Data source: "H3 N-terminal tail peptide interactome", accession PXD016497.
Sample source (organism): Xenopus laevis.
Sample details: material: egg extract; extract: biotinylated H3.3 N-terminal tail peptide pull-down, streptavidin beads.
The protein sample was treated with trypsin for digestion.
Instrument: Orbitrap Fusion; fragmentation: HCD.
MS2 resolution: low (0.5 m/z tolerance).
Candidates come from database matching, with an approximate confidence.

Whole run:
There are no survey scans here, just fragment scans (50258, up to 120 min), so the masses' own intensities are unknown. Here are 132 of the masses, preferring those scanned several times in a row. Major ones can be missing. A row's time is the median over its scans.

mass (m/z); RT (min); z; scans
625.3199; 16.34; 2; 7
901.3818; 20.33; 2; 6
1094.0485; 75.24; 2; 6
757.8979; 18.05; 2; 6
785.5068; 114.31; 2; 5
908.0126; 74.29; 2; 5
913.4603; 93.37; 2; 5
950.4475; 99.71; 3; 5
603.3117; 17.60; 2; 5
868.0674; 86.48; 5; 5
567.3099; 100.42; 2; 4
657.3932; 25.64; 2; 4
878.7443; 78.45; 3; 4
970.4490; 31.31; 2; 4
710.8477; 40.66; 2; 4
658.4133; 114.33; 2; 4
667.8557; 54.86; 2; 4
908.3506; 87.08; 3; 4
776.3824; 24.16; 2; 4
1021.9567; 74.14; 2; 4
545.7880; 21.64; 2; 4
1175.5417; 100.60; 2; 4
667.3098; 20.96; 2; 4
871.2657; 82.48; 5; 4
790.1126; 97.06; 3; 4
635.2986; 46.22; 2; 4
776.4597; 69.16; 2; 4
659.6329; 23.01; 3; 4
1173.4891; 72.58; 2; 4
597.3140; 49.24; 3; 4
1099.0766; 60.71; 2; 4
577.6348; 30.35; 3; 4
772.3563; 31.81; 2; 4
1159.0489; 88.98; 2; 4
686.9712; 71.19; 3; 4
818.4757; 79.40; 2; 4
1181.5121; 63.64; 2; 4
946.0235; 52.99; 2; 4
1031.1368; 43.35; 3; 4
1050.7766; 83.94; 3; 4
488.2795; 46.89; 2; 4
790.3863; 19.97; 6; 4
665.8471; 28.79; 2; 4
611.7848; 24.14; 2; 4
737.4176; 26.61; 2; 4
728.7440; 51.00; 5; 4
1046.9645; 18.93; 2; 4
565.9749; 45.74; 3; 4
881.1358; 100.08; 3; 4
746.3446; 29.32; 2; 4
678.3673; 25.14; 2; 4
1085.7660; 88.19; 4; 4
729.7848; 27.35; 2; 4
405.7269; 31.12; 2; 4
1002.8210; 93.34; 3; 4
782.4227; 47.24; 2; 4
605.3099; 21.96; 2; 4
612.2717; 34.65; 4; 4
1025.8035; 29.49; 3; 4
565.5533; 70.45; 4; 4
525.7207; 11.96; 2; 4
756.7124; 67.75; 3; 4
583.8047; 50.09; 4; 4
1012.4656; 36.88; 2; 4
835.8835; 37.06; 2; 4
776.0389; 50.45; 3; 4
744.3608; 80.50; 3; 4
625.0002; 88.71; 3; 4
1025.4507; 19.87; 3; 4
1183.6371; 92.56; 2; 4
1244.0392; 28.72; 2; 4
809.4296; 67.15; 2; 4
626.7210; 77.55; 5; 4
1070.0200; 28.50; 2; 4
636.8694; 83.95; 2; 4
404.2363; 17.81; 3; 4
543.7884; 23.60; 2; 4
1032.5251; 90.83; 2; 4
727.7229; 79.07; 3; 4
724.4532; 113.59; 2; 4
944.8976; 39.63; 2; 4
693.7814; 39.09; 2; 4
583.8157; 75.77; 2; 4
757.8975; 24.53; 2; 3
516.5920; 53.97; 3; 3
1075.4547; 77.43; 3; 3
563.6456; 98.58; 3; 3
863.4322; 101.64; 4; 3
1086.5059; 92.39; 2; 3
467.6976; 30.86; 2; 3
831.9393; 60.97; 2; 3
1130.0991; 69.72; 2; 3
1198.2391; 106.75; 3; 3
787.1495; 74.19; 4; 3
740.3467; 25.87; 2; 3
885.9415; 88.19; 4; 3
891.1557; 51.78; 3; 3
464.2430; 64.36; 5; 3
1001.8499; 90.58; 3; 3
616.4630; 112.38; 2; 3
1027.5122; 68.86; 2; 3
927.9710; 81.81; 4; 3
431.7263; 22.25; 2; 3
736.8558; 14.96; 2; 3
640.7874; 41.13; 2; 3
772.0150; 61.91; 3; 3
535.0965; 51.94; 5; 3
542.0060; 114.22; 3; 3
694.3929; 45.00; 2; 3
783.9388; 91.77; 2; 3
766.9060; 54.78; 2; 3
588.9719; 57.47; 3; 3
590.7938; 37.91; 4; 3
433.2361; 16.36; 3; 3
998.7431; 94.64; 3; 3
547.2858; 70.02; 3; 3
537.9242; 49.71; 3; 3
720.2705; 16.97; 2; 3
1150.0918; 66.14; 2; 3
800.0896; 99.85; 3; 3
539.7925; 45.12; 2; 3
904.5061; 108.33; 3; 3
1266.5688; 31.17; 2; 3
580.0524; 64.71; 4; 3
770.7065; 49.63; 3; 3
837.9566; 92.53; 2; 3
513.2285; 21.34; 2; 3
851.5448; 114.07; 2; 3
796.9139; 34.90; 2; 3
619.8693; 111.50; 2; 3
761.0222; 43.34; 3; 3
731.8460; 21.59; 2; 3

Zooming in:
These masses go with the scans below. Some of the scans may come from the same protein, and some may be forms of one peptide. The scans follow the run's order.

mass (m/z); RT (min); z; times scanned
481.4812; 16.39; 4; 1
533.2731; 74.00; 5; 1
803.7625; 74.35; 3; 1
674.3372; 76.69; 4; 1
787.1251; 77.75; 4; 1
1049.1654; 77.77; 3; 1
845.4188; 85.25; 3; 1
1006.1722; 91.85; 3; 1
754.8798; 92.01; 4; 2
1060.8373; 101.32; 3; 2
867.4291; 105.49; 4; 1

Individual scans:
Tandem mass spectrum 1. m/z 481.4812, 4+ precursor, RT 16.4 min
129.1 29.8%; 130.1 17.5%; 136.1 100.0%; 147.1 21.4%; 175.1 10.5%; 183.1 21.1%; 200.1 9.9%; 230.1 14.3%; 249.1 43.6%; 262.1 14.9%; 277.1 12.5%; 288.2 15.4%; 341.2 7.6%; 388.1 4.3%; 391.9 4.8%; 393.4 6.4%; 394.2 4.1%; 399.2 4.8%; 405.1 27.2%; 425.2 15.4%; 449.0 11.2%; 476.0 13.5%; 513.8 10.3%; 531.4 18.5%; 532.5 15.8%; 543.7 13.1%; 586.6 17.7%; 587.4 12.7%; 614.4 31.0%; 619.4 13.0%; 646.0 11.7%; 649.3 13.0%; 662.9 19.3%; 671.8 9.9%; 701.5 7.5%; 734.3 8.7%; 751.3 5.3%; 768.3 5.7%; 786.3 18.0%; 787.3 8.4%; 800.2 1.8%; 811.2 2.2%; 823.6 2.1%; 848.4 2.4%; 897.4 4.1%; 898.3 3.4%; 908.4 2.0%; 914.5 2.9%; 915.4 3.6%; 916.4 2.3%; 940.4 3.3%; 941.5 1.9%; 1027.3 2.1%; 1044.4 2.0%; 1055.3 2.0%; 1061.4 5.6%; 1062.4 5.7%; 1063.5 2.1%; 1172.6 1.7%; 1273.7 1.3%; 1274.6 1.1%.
Likeliest peptide: YLQVETQFQHSHYDK
Assignment confidence: confident
Lower-ranked matches: none
Protein: acetyl-CoA carboxylase (LOC108715603, A0A1L8HZX3)
Fragment assignments: {"136.1": "imm(Y)", "249.1": "a2", "129.1": "y1-H2O", "405.1": "b3", "147.1": "y1", "531.4": "y8^2+", "786.3": "y6", "425.2": "y3", "262.1": "y2", "649.3": "y5", "277.1": "b2", "646.0": "y10^2+", "734.3": "b6", "787.3": "y6 iso1", "768.3": "y6-H2O", "1061.4": "y8", "388.1": "b3-NH3", "897.4": "y7-NH3", "914.5": "y7", "1274.6": "b10"}

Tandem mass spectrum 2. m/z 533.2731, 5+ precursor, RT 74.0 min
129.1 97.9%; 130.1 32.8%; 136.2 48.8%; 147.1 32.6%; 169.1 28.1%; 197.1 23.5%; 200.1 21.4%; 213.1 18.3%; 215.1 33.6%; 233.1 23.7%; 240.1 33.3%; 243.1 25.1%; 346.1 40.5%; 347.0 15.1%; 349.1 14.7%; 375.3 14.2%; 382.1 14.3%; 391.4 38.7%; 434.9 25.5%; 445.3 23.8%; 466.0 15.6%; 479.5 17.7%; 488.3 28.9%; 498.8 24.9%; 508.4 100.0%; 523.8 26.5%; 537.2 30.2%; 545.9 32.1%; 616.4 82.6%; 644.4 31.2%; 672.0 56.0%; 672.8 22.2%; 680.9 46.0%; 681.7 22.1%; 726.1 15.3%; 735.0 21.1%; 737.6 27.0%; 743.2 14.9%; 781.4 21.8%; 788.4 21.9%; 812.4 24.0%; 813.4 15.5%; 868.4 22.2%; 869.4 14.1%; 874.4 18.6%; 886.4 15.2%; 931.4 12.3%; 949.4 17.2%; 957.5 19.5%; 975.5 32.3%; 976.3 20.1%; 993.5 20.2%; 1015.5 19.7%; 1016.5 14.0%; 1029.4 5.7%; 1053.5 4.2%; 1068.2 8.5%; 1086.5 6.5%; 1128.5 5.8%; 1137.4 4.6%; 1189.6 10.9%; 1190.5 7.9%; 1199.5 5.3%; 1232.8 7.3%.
Likeliest peptide: EQYKPDMTPVLECIFSHAQVAKK
Assignment confidence: confident
Lower-ranked matches: none
Protein: acetyl-CoA carboxylase (LOC108715603, A0A1L8HZX3)
Fragment assignments: {"508.4": "y9^2+", "129.1": "y1-H2O", "616.4": "y11^2+", "136.2": "imm(Y)", "680.9": "y12^2+", "346.1": "y3", "391.4": "y7^2+", "240.1": "b2-H2O", "147.1": "y1", "975.5": "b8-H2O", "545.9": "b9^2+", "644.4": "y6", "737.6": "y13^2+", "434.9": "y8^2+", "445.3": "y4", "868.4": "y8", "781.4": "y7", "993.5": "b8", "976.3": "b8-H2O iso1", "1015.5": "y9", "874.4": "b7-H2O", "886.4": "y16^2+", "869.4": "y8 iso1", "1016.5": "y9 iso1", "1189.6": "b10", "1190.5": "b10 iso1", "1128.5": "y10"}

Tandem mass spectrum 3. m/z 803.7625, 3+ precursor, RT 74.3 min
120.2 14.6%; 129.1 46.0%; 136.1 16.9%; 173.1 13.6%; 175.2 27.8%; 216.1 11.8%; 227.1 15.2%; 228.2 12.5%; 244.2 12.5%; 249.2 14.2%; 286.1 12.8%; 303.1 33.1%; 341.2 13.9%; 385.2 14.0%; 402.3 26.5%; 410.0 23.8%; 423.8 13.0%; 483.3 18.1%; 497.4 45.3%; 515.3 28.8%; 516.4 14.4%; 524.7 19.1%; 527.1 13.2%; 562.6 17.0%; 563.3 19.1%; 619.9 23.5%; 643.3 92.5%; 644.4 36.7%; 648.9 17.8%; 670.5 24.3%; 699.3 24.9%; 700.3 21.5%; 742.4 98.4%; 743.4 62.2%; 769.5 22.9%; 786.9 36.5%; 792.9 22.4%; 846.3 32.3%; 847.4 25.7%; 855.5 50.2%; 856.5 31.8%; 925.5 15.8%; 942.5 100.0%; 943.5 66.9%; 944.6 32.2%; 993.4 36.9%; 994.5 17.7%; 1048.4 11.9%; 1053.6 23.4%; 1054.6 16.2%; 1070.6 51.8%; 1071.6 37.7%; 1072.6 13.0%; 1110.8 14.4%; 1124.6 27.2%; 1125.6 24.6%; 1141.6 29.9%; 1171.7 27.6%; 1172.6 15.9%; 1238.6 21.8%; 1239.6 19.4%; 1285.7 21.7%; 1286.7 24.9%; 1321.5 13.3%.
Likeliest peptide: KADREVFFMNTQSIVQLVQR
Assignment confidence: confident
Lower-ranked matches: none
Protein: acetyl-CoA carboxylase (LOC108715603, A0A1L8HZX3)
Fragment assignments: {"942.5": "y8", "742.4": "y6", "643.3": "y5 or y11^2+", "943.5": "y8 iso1", "1070.6": "y9", "855.5": "y7", "497.4": "b8^2+ or y4-H2O", "1071.6": "y9 iso1", "993.4": "b8", "303.1": "y2", "846.3": "b7", "856.5": "y7 iso1", "515.3": "y4", "175.2": "y1", "1171.7": "y10", "1124.6": "b9", "402.3": "y3", "699.3": "b6", "1125.6": "b9 iso1", "670.5": "b11^2+", "619.9": "b10^2+", "1053.6": "y9-NH3", "1238.6": "b10", "1285.7": "y11", "1239.6": "b10 iso1", "994.5": "b8 iso1", "1054.6": "y9-NH3 iso1", "1172.6": "y10 iso1", "925.5": "y8-NH3", "385.2": "y3-NH3", "423.8": "b7^2+", "286.1": "y2-NH3", "1048.4": "y17^2+"}

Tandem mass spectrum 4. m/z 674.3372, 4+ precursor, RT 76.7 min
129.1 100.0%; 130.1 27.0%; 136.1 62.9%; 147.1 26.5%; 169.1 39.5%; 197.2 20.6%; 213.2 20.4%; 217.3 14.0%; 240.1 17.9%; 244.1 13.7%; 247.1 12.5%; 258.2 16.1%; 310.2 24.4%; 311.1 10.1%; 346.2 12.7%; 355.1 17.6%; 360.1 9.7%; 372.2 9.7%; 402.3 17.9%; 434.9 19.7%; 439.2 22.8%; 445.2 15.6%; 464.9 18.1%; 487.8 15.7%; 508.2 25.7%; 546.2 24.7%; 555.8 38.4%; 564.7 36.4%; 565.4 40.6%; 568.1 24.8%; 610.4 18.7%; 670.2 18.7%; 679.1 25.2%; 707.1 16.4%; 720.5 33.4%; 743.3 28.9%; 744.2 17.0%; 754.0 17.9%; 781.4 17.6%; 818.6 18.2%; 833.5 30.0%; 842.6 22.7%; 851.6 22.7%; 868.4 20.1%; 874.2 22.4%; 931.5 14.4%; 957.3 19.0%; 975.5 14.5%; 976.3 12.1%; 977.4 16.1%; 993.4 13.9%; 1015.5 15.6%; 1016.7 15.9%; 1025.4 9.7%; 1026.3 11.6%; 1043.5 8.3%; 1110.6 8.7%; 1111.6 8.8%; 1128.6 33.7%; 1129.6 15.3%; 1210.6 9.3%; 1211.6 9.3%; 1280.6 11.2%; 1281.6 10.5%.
Compared with scan 2, the neutral mass is about 31.99 Da heavier. The peaks in common include scan 2's y1, y3, y4, y7, y8, y8^2+, y9 and y10.
Likeliest peptide: EQYKPDMTPVLEC(diox)IFSHAQVAKK
Assignment confidence: leaning
Lower-ranked matches: none
Protein: acetyl-CoA carboxylase (LOC108715603, A0A1L8HZX3), if the peptide is right
Fragment assignments: {"129.1": "y1-H2O", "136.1": "imm(Y)", "564.7": "y10^2+", "1128.6": "y10", "743.3": "b6-H2O", "147.1": "y1", "568.1": "y15^3+", "851.6": "y15^2+", "868.4": "y8", "434.9": "y8^2+", "957.3": "b16^2+", "240.1": "b2-H2O", "781.4": "y7", "744.2": "b6-H2O iso1", "258.2": "b2 or y2-NH3", "445.2": "y4", "1015.5": "y9", "1129.6": "y10 iso1", "975.5": "b8-H2O", "993.4": "b8", "346.2": "y3", "1026.3": "b17^2+", "1025.4": "y18^2+", "1111.6": "y10-NH3", "1110.6": "y10-H2O"}

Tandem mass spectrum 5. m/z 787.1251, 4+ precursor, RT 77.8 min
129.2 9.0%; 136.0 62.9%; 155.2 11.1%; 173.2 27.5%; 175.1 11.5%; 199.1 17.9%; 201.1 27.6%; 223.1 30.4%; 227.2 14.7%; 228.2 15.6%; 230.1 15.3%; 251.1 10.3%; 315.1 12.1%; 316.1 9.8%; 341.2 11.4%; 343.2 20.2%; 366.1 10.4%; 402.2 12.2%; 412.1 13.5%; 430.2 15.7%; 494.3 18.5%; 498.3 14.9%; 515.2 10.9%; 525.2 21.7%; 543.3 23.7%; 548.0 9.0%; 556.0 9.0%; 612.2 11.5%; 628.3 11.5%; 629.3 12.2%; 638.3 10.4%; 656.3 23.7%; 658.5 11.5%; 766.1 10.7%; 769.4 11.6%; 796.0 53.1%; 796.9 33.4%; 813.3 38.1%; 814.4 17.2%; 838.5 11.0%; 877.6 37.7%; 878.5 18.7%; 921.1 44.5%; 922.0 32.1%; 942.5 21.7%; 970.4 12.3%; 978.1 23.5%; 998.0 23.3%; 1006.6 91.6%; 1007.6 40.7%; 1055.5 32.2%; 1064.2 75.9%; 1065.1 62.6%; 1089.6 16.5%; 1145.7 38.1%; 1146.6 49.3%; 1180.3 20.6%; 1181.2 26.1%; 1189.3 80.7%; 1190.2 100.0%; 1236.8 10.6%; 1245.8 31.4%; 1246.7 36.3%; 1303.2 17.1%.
Likeliest peptide: LSDGGLLLSYDGNSYTTYMKEEVDRYR
Assignment confidence: confident
Lower-ranked matches: none
Protein: acetyl-CoA carboxylase (LOC108715603, A0A1L8HZX3)
Fragment assignments: {"1006.6": "y16^2+", "1189.3": "y19^2+", "1064.2": "y17^2+", "136.0": "imm(Y)", "796.0": "y12^2+", "921.1": "y14^2+", "1145.7": "y18^2+", "877.6": "y13^2+", "1245.8": "y20^2+", "201.1": "b2", "173.2": "a2", "656.3": "b7", "543.3": "b6", "978.1": "y15^2+", "525.2": "b6-H2O", "494.3": "y3", "430.2": "b5", "412.1": "b5-H2O", "402.2": "a5", "769.4": "b8", "175.1": "y1", "628.3": "a7", "838.5": "b9-H2O", "515.2": "a6", "638.3": "b7-H2O", "548.0": "y8^2+"}

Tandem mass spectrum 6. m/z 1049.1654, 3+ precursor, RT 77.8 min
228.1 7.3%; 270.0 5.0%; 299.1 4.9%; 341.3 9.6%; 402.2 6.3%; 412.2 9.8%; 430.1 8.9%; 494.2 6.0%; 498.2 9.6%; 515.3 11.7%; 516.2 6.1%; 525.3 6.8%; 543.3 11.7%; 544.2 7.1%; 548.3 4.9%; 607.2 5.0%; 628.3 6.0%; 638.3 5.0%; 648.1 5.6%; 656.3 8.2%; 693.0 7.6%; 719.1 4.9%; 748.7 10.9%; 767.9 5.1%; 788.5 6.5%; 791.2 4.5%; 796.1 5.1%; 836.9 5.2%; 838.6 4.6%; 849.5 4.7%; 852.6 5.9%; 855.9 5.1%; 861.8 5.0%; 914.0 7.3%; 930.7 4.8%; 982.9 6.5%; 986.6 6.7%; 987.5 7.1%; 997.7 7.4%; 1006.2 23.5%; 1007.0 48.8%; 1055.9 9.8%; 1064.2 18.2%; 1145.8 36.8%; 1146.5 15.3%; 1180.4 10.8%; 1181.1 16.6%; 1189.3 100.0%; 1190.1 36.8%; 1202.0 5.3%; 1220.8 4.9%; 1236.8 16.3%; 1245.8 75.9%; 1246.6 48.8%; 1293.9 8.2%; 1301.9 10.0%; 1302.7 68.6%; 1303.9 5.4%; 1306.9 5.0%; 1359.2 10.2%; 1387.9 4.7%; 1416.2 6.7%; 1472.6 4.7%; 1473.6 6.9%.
The same neutral mass as scan 5, at another charge and at about the same time. The peaks in common include that scan's b6, b7, y3, y16^2+, y17^2+, y18^2+, y19^2+ and y20^2+.
Likeliest peptide: LSDGGLLLSYDGNSYTTYMKEEVDRYR
Assignment confidence: fairly confident
Lower-ranked matches: none
Protein: acetyl-CoA carboxylase (LOC108715603, A0A1L8HZX3)
Fragment assignments: {"1189.3": "y19^2+", "1245.8": "y20^2+", "1145.8": "y18^2+", "1006.2": "y16^2+", "1064.2": "y17^2+", "1236.8": "y20-H2O^2+ or y20-NH3^2+", "1146.5": "b21-NH3^2+ or b21-H2O^2+", "543.3": "b6", "515.3": "a6", "1180.4": "y19-H2O^2+ or y19-NH3^2+", "1301.9": "y21^2+", "412.2": "b5-H2O", "430.1": "b5", "656.3": "b7", "525.3": "b6-H2O", "494.2": "y3", "628.3": "a7", "638.3": "b7-H2O"}

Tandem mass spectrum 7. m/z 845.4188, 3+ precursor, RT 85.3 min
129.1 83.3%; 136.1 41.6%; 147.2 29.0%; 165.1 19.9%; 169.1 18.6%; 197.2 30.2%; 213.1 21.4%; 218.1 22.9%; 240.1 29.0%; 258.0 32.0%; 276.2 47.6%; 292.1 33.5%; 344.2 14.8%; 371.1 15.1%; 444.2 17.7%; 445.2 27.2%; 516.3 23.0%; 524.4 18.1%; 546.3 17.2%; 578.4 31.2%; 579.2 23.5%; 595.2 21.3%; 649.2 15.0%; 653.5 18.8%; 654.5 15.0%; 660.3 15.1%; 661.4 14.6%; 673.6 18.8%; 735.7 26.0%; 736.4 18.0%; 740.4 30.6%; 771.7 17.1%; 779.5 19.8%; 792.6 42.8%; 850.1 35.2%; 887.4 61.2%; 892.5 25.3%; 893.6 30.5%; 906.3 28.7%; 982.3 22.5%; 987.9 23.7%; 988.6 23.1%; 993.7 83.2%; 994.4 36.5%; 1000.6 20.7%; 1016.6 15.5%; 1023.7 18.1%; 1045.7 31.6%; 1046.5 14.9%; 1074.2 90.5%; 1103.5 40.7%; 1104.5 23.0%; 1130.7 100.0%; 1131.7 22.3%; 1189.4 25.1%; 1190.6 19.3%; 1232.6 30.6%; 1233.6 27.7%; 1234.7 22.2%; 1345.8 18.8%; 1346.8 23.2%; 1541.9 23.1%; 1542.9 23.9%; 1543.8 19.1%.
Relative to scan 2, this peptide measures about 128.09 Da lighter. Recurring here: scan 2's b10 and y1. Shifted by that mass: scan 2's y3 to 218.1 (y2 here), y6 to 516.3 (y5 here), y7 to 653.5 (y6 here), y8 to 740.4 (y7 here), y9 to 887.4 (y8 here).
Likeliest peptide: EQYKPDMTPVLECIFSHAQVAK
Assignment confidence: confident
Lower-ranked matches: none
Protein: acetyl-CoA carboxylase (LOC108715603, A0A1L8HZX3)
Fragment assignments: {"129.1": "y1-H2O", "993.7": "y18^2+", "887.4": "y8", "136.1": "imm(Y)", "1103.5": "y10", "258.0": "b2", "1045.7": "b18^2+", "740.4": "y7", "1232.6": "y11", "240.1": "b2-H2O", "147.2": "y1", "1233.6": "y11 iso1", "445.2": "y4", "892.5": "b7", "1189.4": "b10", "1542.9": "y14 iso1", "1541.9": "y14", "516.3": "y5", "1104.5": "y10 iso1", "218.1": "y2", "595.2": "b10^2+", "1000.6": "y9", "1190.6": "b10 iso1", "1345.8": "y12", "653.5": "y6", "673.6": "y12^2+", "444.2": "y8^2+", "771.7": "y14^2+"}

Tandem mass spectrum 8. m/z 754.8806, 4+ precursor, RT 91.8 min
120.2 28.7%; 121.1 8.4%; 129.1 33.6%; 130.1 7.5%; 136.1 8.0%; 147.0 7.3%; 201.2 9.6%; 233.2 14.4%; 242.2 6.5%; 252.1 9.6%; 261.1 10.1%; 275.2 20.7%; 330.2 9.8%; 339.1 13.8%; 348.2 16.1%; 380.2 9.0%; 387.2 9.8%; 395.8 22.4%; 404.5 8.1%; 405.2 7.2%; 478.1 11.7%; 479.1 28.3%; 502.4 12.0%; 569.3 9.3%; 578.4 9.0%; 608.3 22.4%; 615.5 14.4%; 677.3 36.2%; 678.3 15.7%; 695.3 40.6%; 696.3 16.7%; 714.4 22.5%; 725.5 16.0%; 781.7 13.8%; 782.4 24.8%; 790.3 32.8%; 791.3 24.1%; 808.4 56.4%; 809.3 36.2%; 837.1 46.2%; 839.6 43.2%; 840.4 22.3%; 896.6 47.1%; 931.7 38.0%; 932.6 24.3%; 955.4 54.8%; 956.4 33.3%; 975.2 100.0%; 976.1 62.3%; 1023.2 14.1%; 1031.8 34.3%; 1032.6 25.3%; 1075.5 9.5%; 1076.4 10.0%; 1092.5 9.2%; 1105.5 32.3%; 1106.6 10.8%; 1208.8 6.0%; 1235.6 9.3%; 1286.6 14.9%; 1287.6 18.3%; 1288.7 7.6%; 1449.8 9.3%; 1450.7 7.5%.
Likeliest peptide: HNQVESIFLSAIDLYGHQFCPDNLKK
Assignment confidence: confident
Lower-ranked matches: none
Protein: acetyl-CoA carboxylase (LOC108715603, A0A1L8HZX3)
Fragment assignments: {"975.2": "y17^2+", "808.4": "b7", "955.4": "b8", "839.6": "y14^2+", "695.3": "b6", "931.7": "y16^2+", "677.3": "b6-H2O", "809.3": "b7 iso1", "1031.8": "y18^2+", "129.1": "y1-H2O", "956.4": "b8 iso1", "790.3": "b7-H2O", "1105.5": "y19^2+", "479.1": "b4", "714.4": "y6", "608.3": "b5", "275.2": "y2", "696.3": "b6 iso1", "348.2": "b6^2+", "725.5": "y12^2+", "678.3": "b6-H2O iso1", "1286.6": "y11", "615.5": "y10^2+ or y16-H2O^3+", "781.7": "y13^2+", "502.4": "y4", "478.1": "b8^2+", "252.1": "b2", "1075.5": "y9-NH3", "1449.8": "y12", "1092.5": "y9", "380.2": "b3", "578.4": "b10^2+", "136.1": "imm(Y)", "1450.7": "y12 iso1", "147.0": "y1", "1208.8": "b11-H2O"}

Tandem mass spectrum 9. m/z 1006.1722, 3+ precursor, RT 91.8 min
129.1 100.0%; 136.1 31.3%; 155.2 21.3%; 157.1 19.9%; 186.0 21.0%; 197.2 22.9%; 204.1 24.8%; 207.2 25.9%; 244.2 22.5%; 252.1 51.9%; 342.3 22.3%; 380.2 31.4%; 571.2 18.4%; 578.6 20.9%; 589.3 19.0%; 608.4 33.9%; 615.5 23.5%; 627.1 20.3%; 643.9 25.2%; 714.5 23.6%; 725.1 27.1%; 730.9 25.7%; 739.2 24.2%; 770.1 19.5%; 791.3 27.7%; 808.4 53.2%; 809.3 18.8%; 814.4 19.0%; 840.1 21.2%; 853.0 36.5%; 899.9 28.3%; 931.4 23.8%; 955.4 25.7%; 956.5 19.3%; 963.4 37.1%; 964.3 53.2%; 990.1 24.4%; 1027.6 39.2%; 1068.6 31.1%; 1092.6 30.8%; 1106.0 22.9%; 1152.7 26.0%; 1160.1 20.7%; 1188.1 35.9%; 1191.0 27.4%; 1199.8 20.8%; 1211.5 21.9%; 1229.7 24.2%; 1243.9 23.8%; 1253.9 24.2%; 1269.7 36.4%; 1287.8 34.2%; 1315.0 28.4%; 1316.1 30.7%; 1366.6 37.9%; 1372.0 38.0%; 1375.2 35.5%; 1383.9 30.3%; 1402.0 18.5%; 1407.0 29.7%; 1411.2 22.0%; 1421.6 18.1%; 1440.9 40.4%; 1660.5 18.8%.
Same neutral mass as scan 8, at another charge and at about the same time. The peaks in common include that scan's b3, b5, b7, b8, b10^2+, y6, y9 and y16^2+.
Likeliest peptide: HNQVESIFLSAIDLYGHQFCPDNLKK
Assignment confidence: confident
Lower-ranked matches: none
Protein: acetyl-CoA carboxylase (LOC108715603, A0A1L8HZX3)
Fragment assignments: {"129.1": "y1-H2O", "808.4": "b7", "964.3": "y8", "252.1": "b2", "1372.0": "b24^2+", "963.4": "b17^2+", "1269.7": "y22^2+", "608.4": "b5", "380.2": "b3", "136.1": "imm(Y)", "1068.6": "b9", "1092.6": "y9", "1315.0": "b23^2+", "791.3": "b7-NH3", "955.4": "b8", "643.9": "y11^2+", "1229.7": "y10", "931.4": "y16^2+", "714.5": "y6", "615.5": "y10^2+ or y16-H2O^3+", "578.6": "b10^2+", "956.5": "b8 iso1", "809.3": "b7 iso1"}

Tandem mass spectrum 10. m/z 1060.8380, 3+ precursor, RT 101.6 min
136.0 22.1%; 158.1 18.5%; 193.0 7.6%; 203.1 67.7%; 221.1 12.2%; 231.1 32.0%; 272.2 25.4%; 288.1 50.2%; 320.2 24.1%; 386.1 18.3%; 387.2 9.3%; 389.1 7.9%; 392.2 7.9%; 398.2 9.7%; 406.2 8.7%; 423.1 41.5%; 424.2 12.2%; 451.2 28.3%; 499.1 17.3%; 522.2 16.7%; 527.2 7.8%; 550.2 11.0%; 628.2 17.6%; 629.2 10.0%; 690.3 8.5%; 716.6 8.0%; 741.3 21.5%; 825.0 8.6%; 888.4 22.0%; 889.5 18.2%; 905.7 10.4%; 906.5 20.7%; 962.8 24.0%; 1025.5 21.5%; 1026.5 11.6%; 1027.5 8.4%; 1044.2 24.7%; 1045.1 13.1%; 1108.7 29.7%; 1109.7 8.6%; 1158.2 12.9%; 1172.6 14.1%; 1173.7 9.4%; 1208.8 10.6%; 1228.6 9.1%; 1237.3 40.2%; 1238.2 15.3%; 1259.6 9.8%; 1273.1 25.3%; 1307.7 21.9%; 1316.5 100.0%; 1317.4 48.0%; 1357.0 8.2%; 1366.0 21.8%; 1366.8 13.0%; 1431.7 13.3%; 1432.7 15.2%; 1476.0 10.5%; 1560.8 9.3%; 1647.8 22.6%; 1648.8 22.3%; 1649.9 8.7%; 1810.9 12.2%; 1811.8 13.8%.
Likeliest peptide: MVGYVSAGTVEYLYSEDGSFHFLELNPR
Assignment confidence: confident
Lower-ranked matches: none
Protein: acetyl-CoA carboxylase (LOC108715603, A0A1L8HZX3)
Fragment assignments: {"1316.5": "y23^2+ or y11", "203.1": "a2", "288.1": "b3", "423.1": "a4", "1237.3": "y21^2+", "231.1": "b2", "1108.7": "y18^2+", "451.2": "b4", "272.2": "y2", "1044.2": "y17^2+", "962.8": "y16^2+", "1647.8": "y14", "1648.8": "y14 iso1", "136.0": "imm(Y)", "888.4": "y7", "1366.0": "y24^2+", "741.3": "y6", "1025.5": "y8", "158.1": "y1-NH3", "386.1": "y3", "628.2": "y5", "499.1": "y4", "522.2": "a5", "1172.6": "y9", "1811.8": "y15 iso1", "1431.7": "y12", "1158.2": "y19^2+", "1810.9": "y15", "1026.5": "y8 iso1", "550.2": "b5", "1208.8": "y20^2+", "1476.0": "y26^2+", "1259.6": "y10", "1173.7": "y9 iso1", "1560.8": "y13", "1228.6": "y21-NH3^2+ or y21-H2O^2+", "690.3": "b7-H2O", "716.6": "y12^2+"}

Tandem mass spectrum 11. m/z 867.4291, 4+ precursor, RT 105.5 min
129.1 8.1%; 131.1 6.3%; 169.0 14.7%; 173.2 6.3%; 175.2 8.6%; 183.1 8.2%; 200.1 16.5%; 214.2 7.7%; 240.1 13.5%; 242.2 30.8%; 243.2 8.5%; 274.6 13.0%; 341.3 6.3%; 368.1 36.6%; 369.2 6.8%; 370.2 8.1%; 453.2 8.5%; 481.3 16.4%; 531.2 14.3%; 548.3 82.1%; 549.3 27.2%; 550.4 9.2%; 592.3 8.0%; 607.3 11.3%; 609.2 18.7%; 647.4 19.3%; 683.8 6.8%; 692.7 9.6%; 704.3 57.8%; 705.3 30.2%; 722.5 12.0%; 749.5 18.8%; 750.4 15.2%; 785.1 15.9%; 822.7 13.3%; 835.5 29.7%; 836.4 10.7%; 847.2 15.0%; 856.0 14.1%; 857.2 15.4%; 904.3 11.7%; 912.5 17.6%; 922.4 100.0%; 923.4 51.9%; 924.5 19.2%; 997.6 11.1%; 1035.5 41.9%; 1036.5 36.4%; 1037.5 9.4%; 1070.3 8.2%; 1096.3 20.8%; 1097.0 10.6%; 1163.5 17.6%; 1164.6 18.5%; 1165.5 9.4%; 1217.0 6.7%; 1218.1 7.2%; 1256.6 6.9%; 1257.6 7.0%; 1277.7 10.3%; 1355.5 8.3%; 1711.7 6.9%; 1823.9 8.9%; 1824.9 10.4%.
Likeliest peptide: LQVEHPCTEM(ox)ICD(-h2o)VNLPAAQLQISMGVPLYR
Assignment confidence: tentative
Lower-ranked matches: LQVEHPCT(-h2o)EM(ox)ICDVNLPAAQLQISMGVPLYR (doubtful); LQVEHPCTE(-h2o)M(ox)ICDVNLPAAQLQISMGVPLYR (doubtful)
Positional isomers that this scan does not fully resolve.
Protein: acetyl-CoA carboxylase (LOC108715603, A0A1L8HZX3)
Fragment assignments (first sequence): {"922.4": "y8", "548.3": "y4", "704.3": "y6 or b6", "923.4": "y8 iso1", "1035.5": "y9", "242.2": "b2", "835.5": "y7", "549.3": "y4 iso1", "1096.3": "b20^2+", "647.4": "y5", "749.5": "b13^2+", "912.5": "b16^2+", "1163.5": "y10", "531.2": "y4-NH3", "856.0": "b15^2+", "822.7": "y15^2+", "274.6": "y4^2+", "607.3": "b5", "836.4": "y7 iso1", "1824.9": "b16 iso1", "1823.9": "b16", "175.2": "y1", "453.2": "b4-NH3", "214.2": "a2", "1217.0": "b22^2+", "341.3": "b3"}

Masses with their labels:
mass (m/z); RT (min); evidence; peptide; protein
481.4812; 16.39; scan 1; YLQVETQFQHSHYDK; acetyl-CoA carboxylase (A0A1L8HZX3)
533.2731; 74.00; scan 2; EQYKPDMTPVLECIFSHAQVAKK; acetyl-CoA carboxylase (A0A1L8HZX3)
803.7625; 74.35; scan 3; KADREVFFMNTQSIVQLVQR; acetyl-CoA carboxylase (A0A1L8HZX3)
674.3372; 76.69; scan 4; EQYKPDMTPVLEC(diox)IFSHAQVAKK (uncertain); acetyl-CoA carboxylase (A0A1L8HZX3), if the peptide is right
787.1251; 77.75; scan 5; LSDGGLLLSYDGNSYTTYMKEEVDRYR; acetyl-CoA carboxylase (A0A1L8HZX3)
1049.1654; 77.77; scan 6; LSDGGLLLSYDGNSYTTYMKEEVDRYR; acetyl-CoA carboxylase (A0A1L8HZX3)
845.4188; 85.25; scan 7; EQYKPDMTPVLECIFSHAQVAK; acetyl-CoA carboxylase (A0A1L8HZX3)
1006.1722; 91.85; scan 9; HNQVESIFLSAIDLYGHQFCPDNLKK; acetyl-CoA carboxylase (A0A1L8HZX3)
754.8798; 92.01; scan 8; HNQVESIFLSAIDLYGHQFCPDNLKK; acetyl-CoA carboxylase (A0A1L8HZX3)
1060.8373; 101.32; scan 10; MVGYVSAGTVEYLYSEDGSFHFLELNPR; acetyl-CoA carboxylase (A0A1L8HZX3)
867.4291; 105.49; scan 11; LQVEHPCTEM(ox)ICD(-h2o)VNLPAAQLQISMGVPLYR (site uncertain); acetyl-CoA carboxylase (A0A1L8HZX3)

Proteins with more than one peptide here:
- Scans 1, 2, 3, 5, 6, 7, 8, 9, 10 and 11: 8 peptides of acetyl-CoA carboxylase (LOC108715603, A0A1L8HZX3). These scans cover residues 517-575, 812-838, 1058-1077, 1097-1111, 1118-1140 and 1200-1225 of its 2426 residues. Scan 4 may belong here too.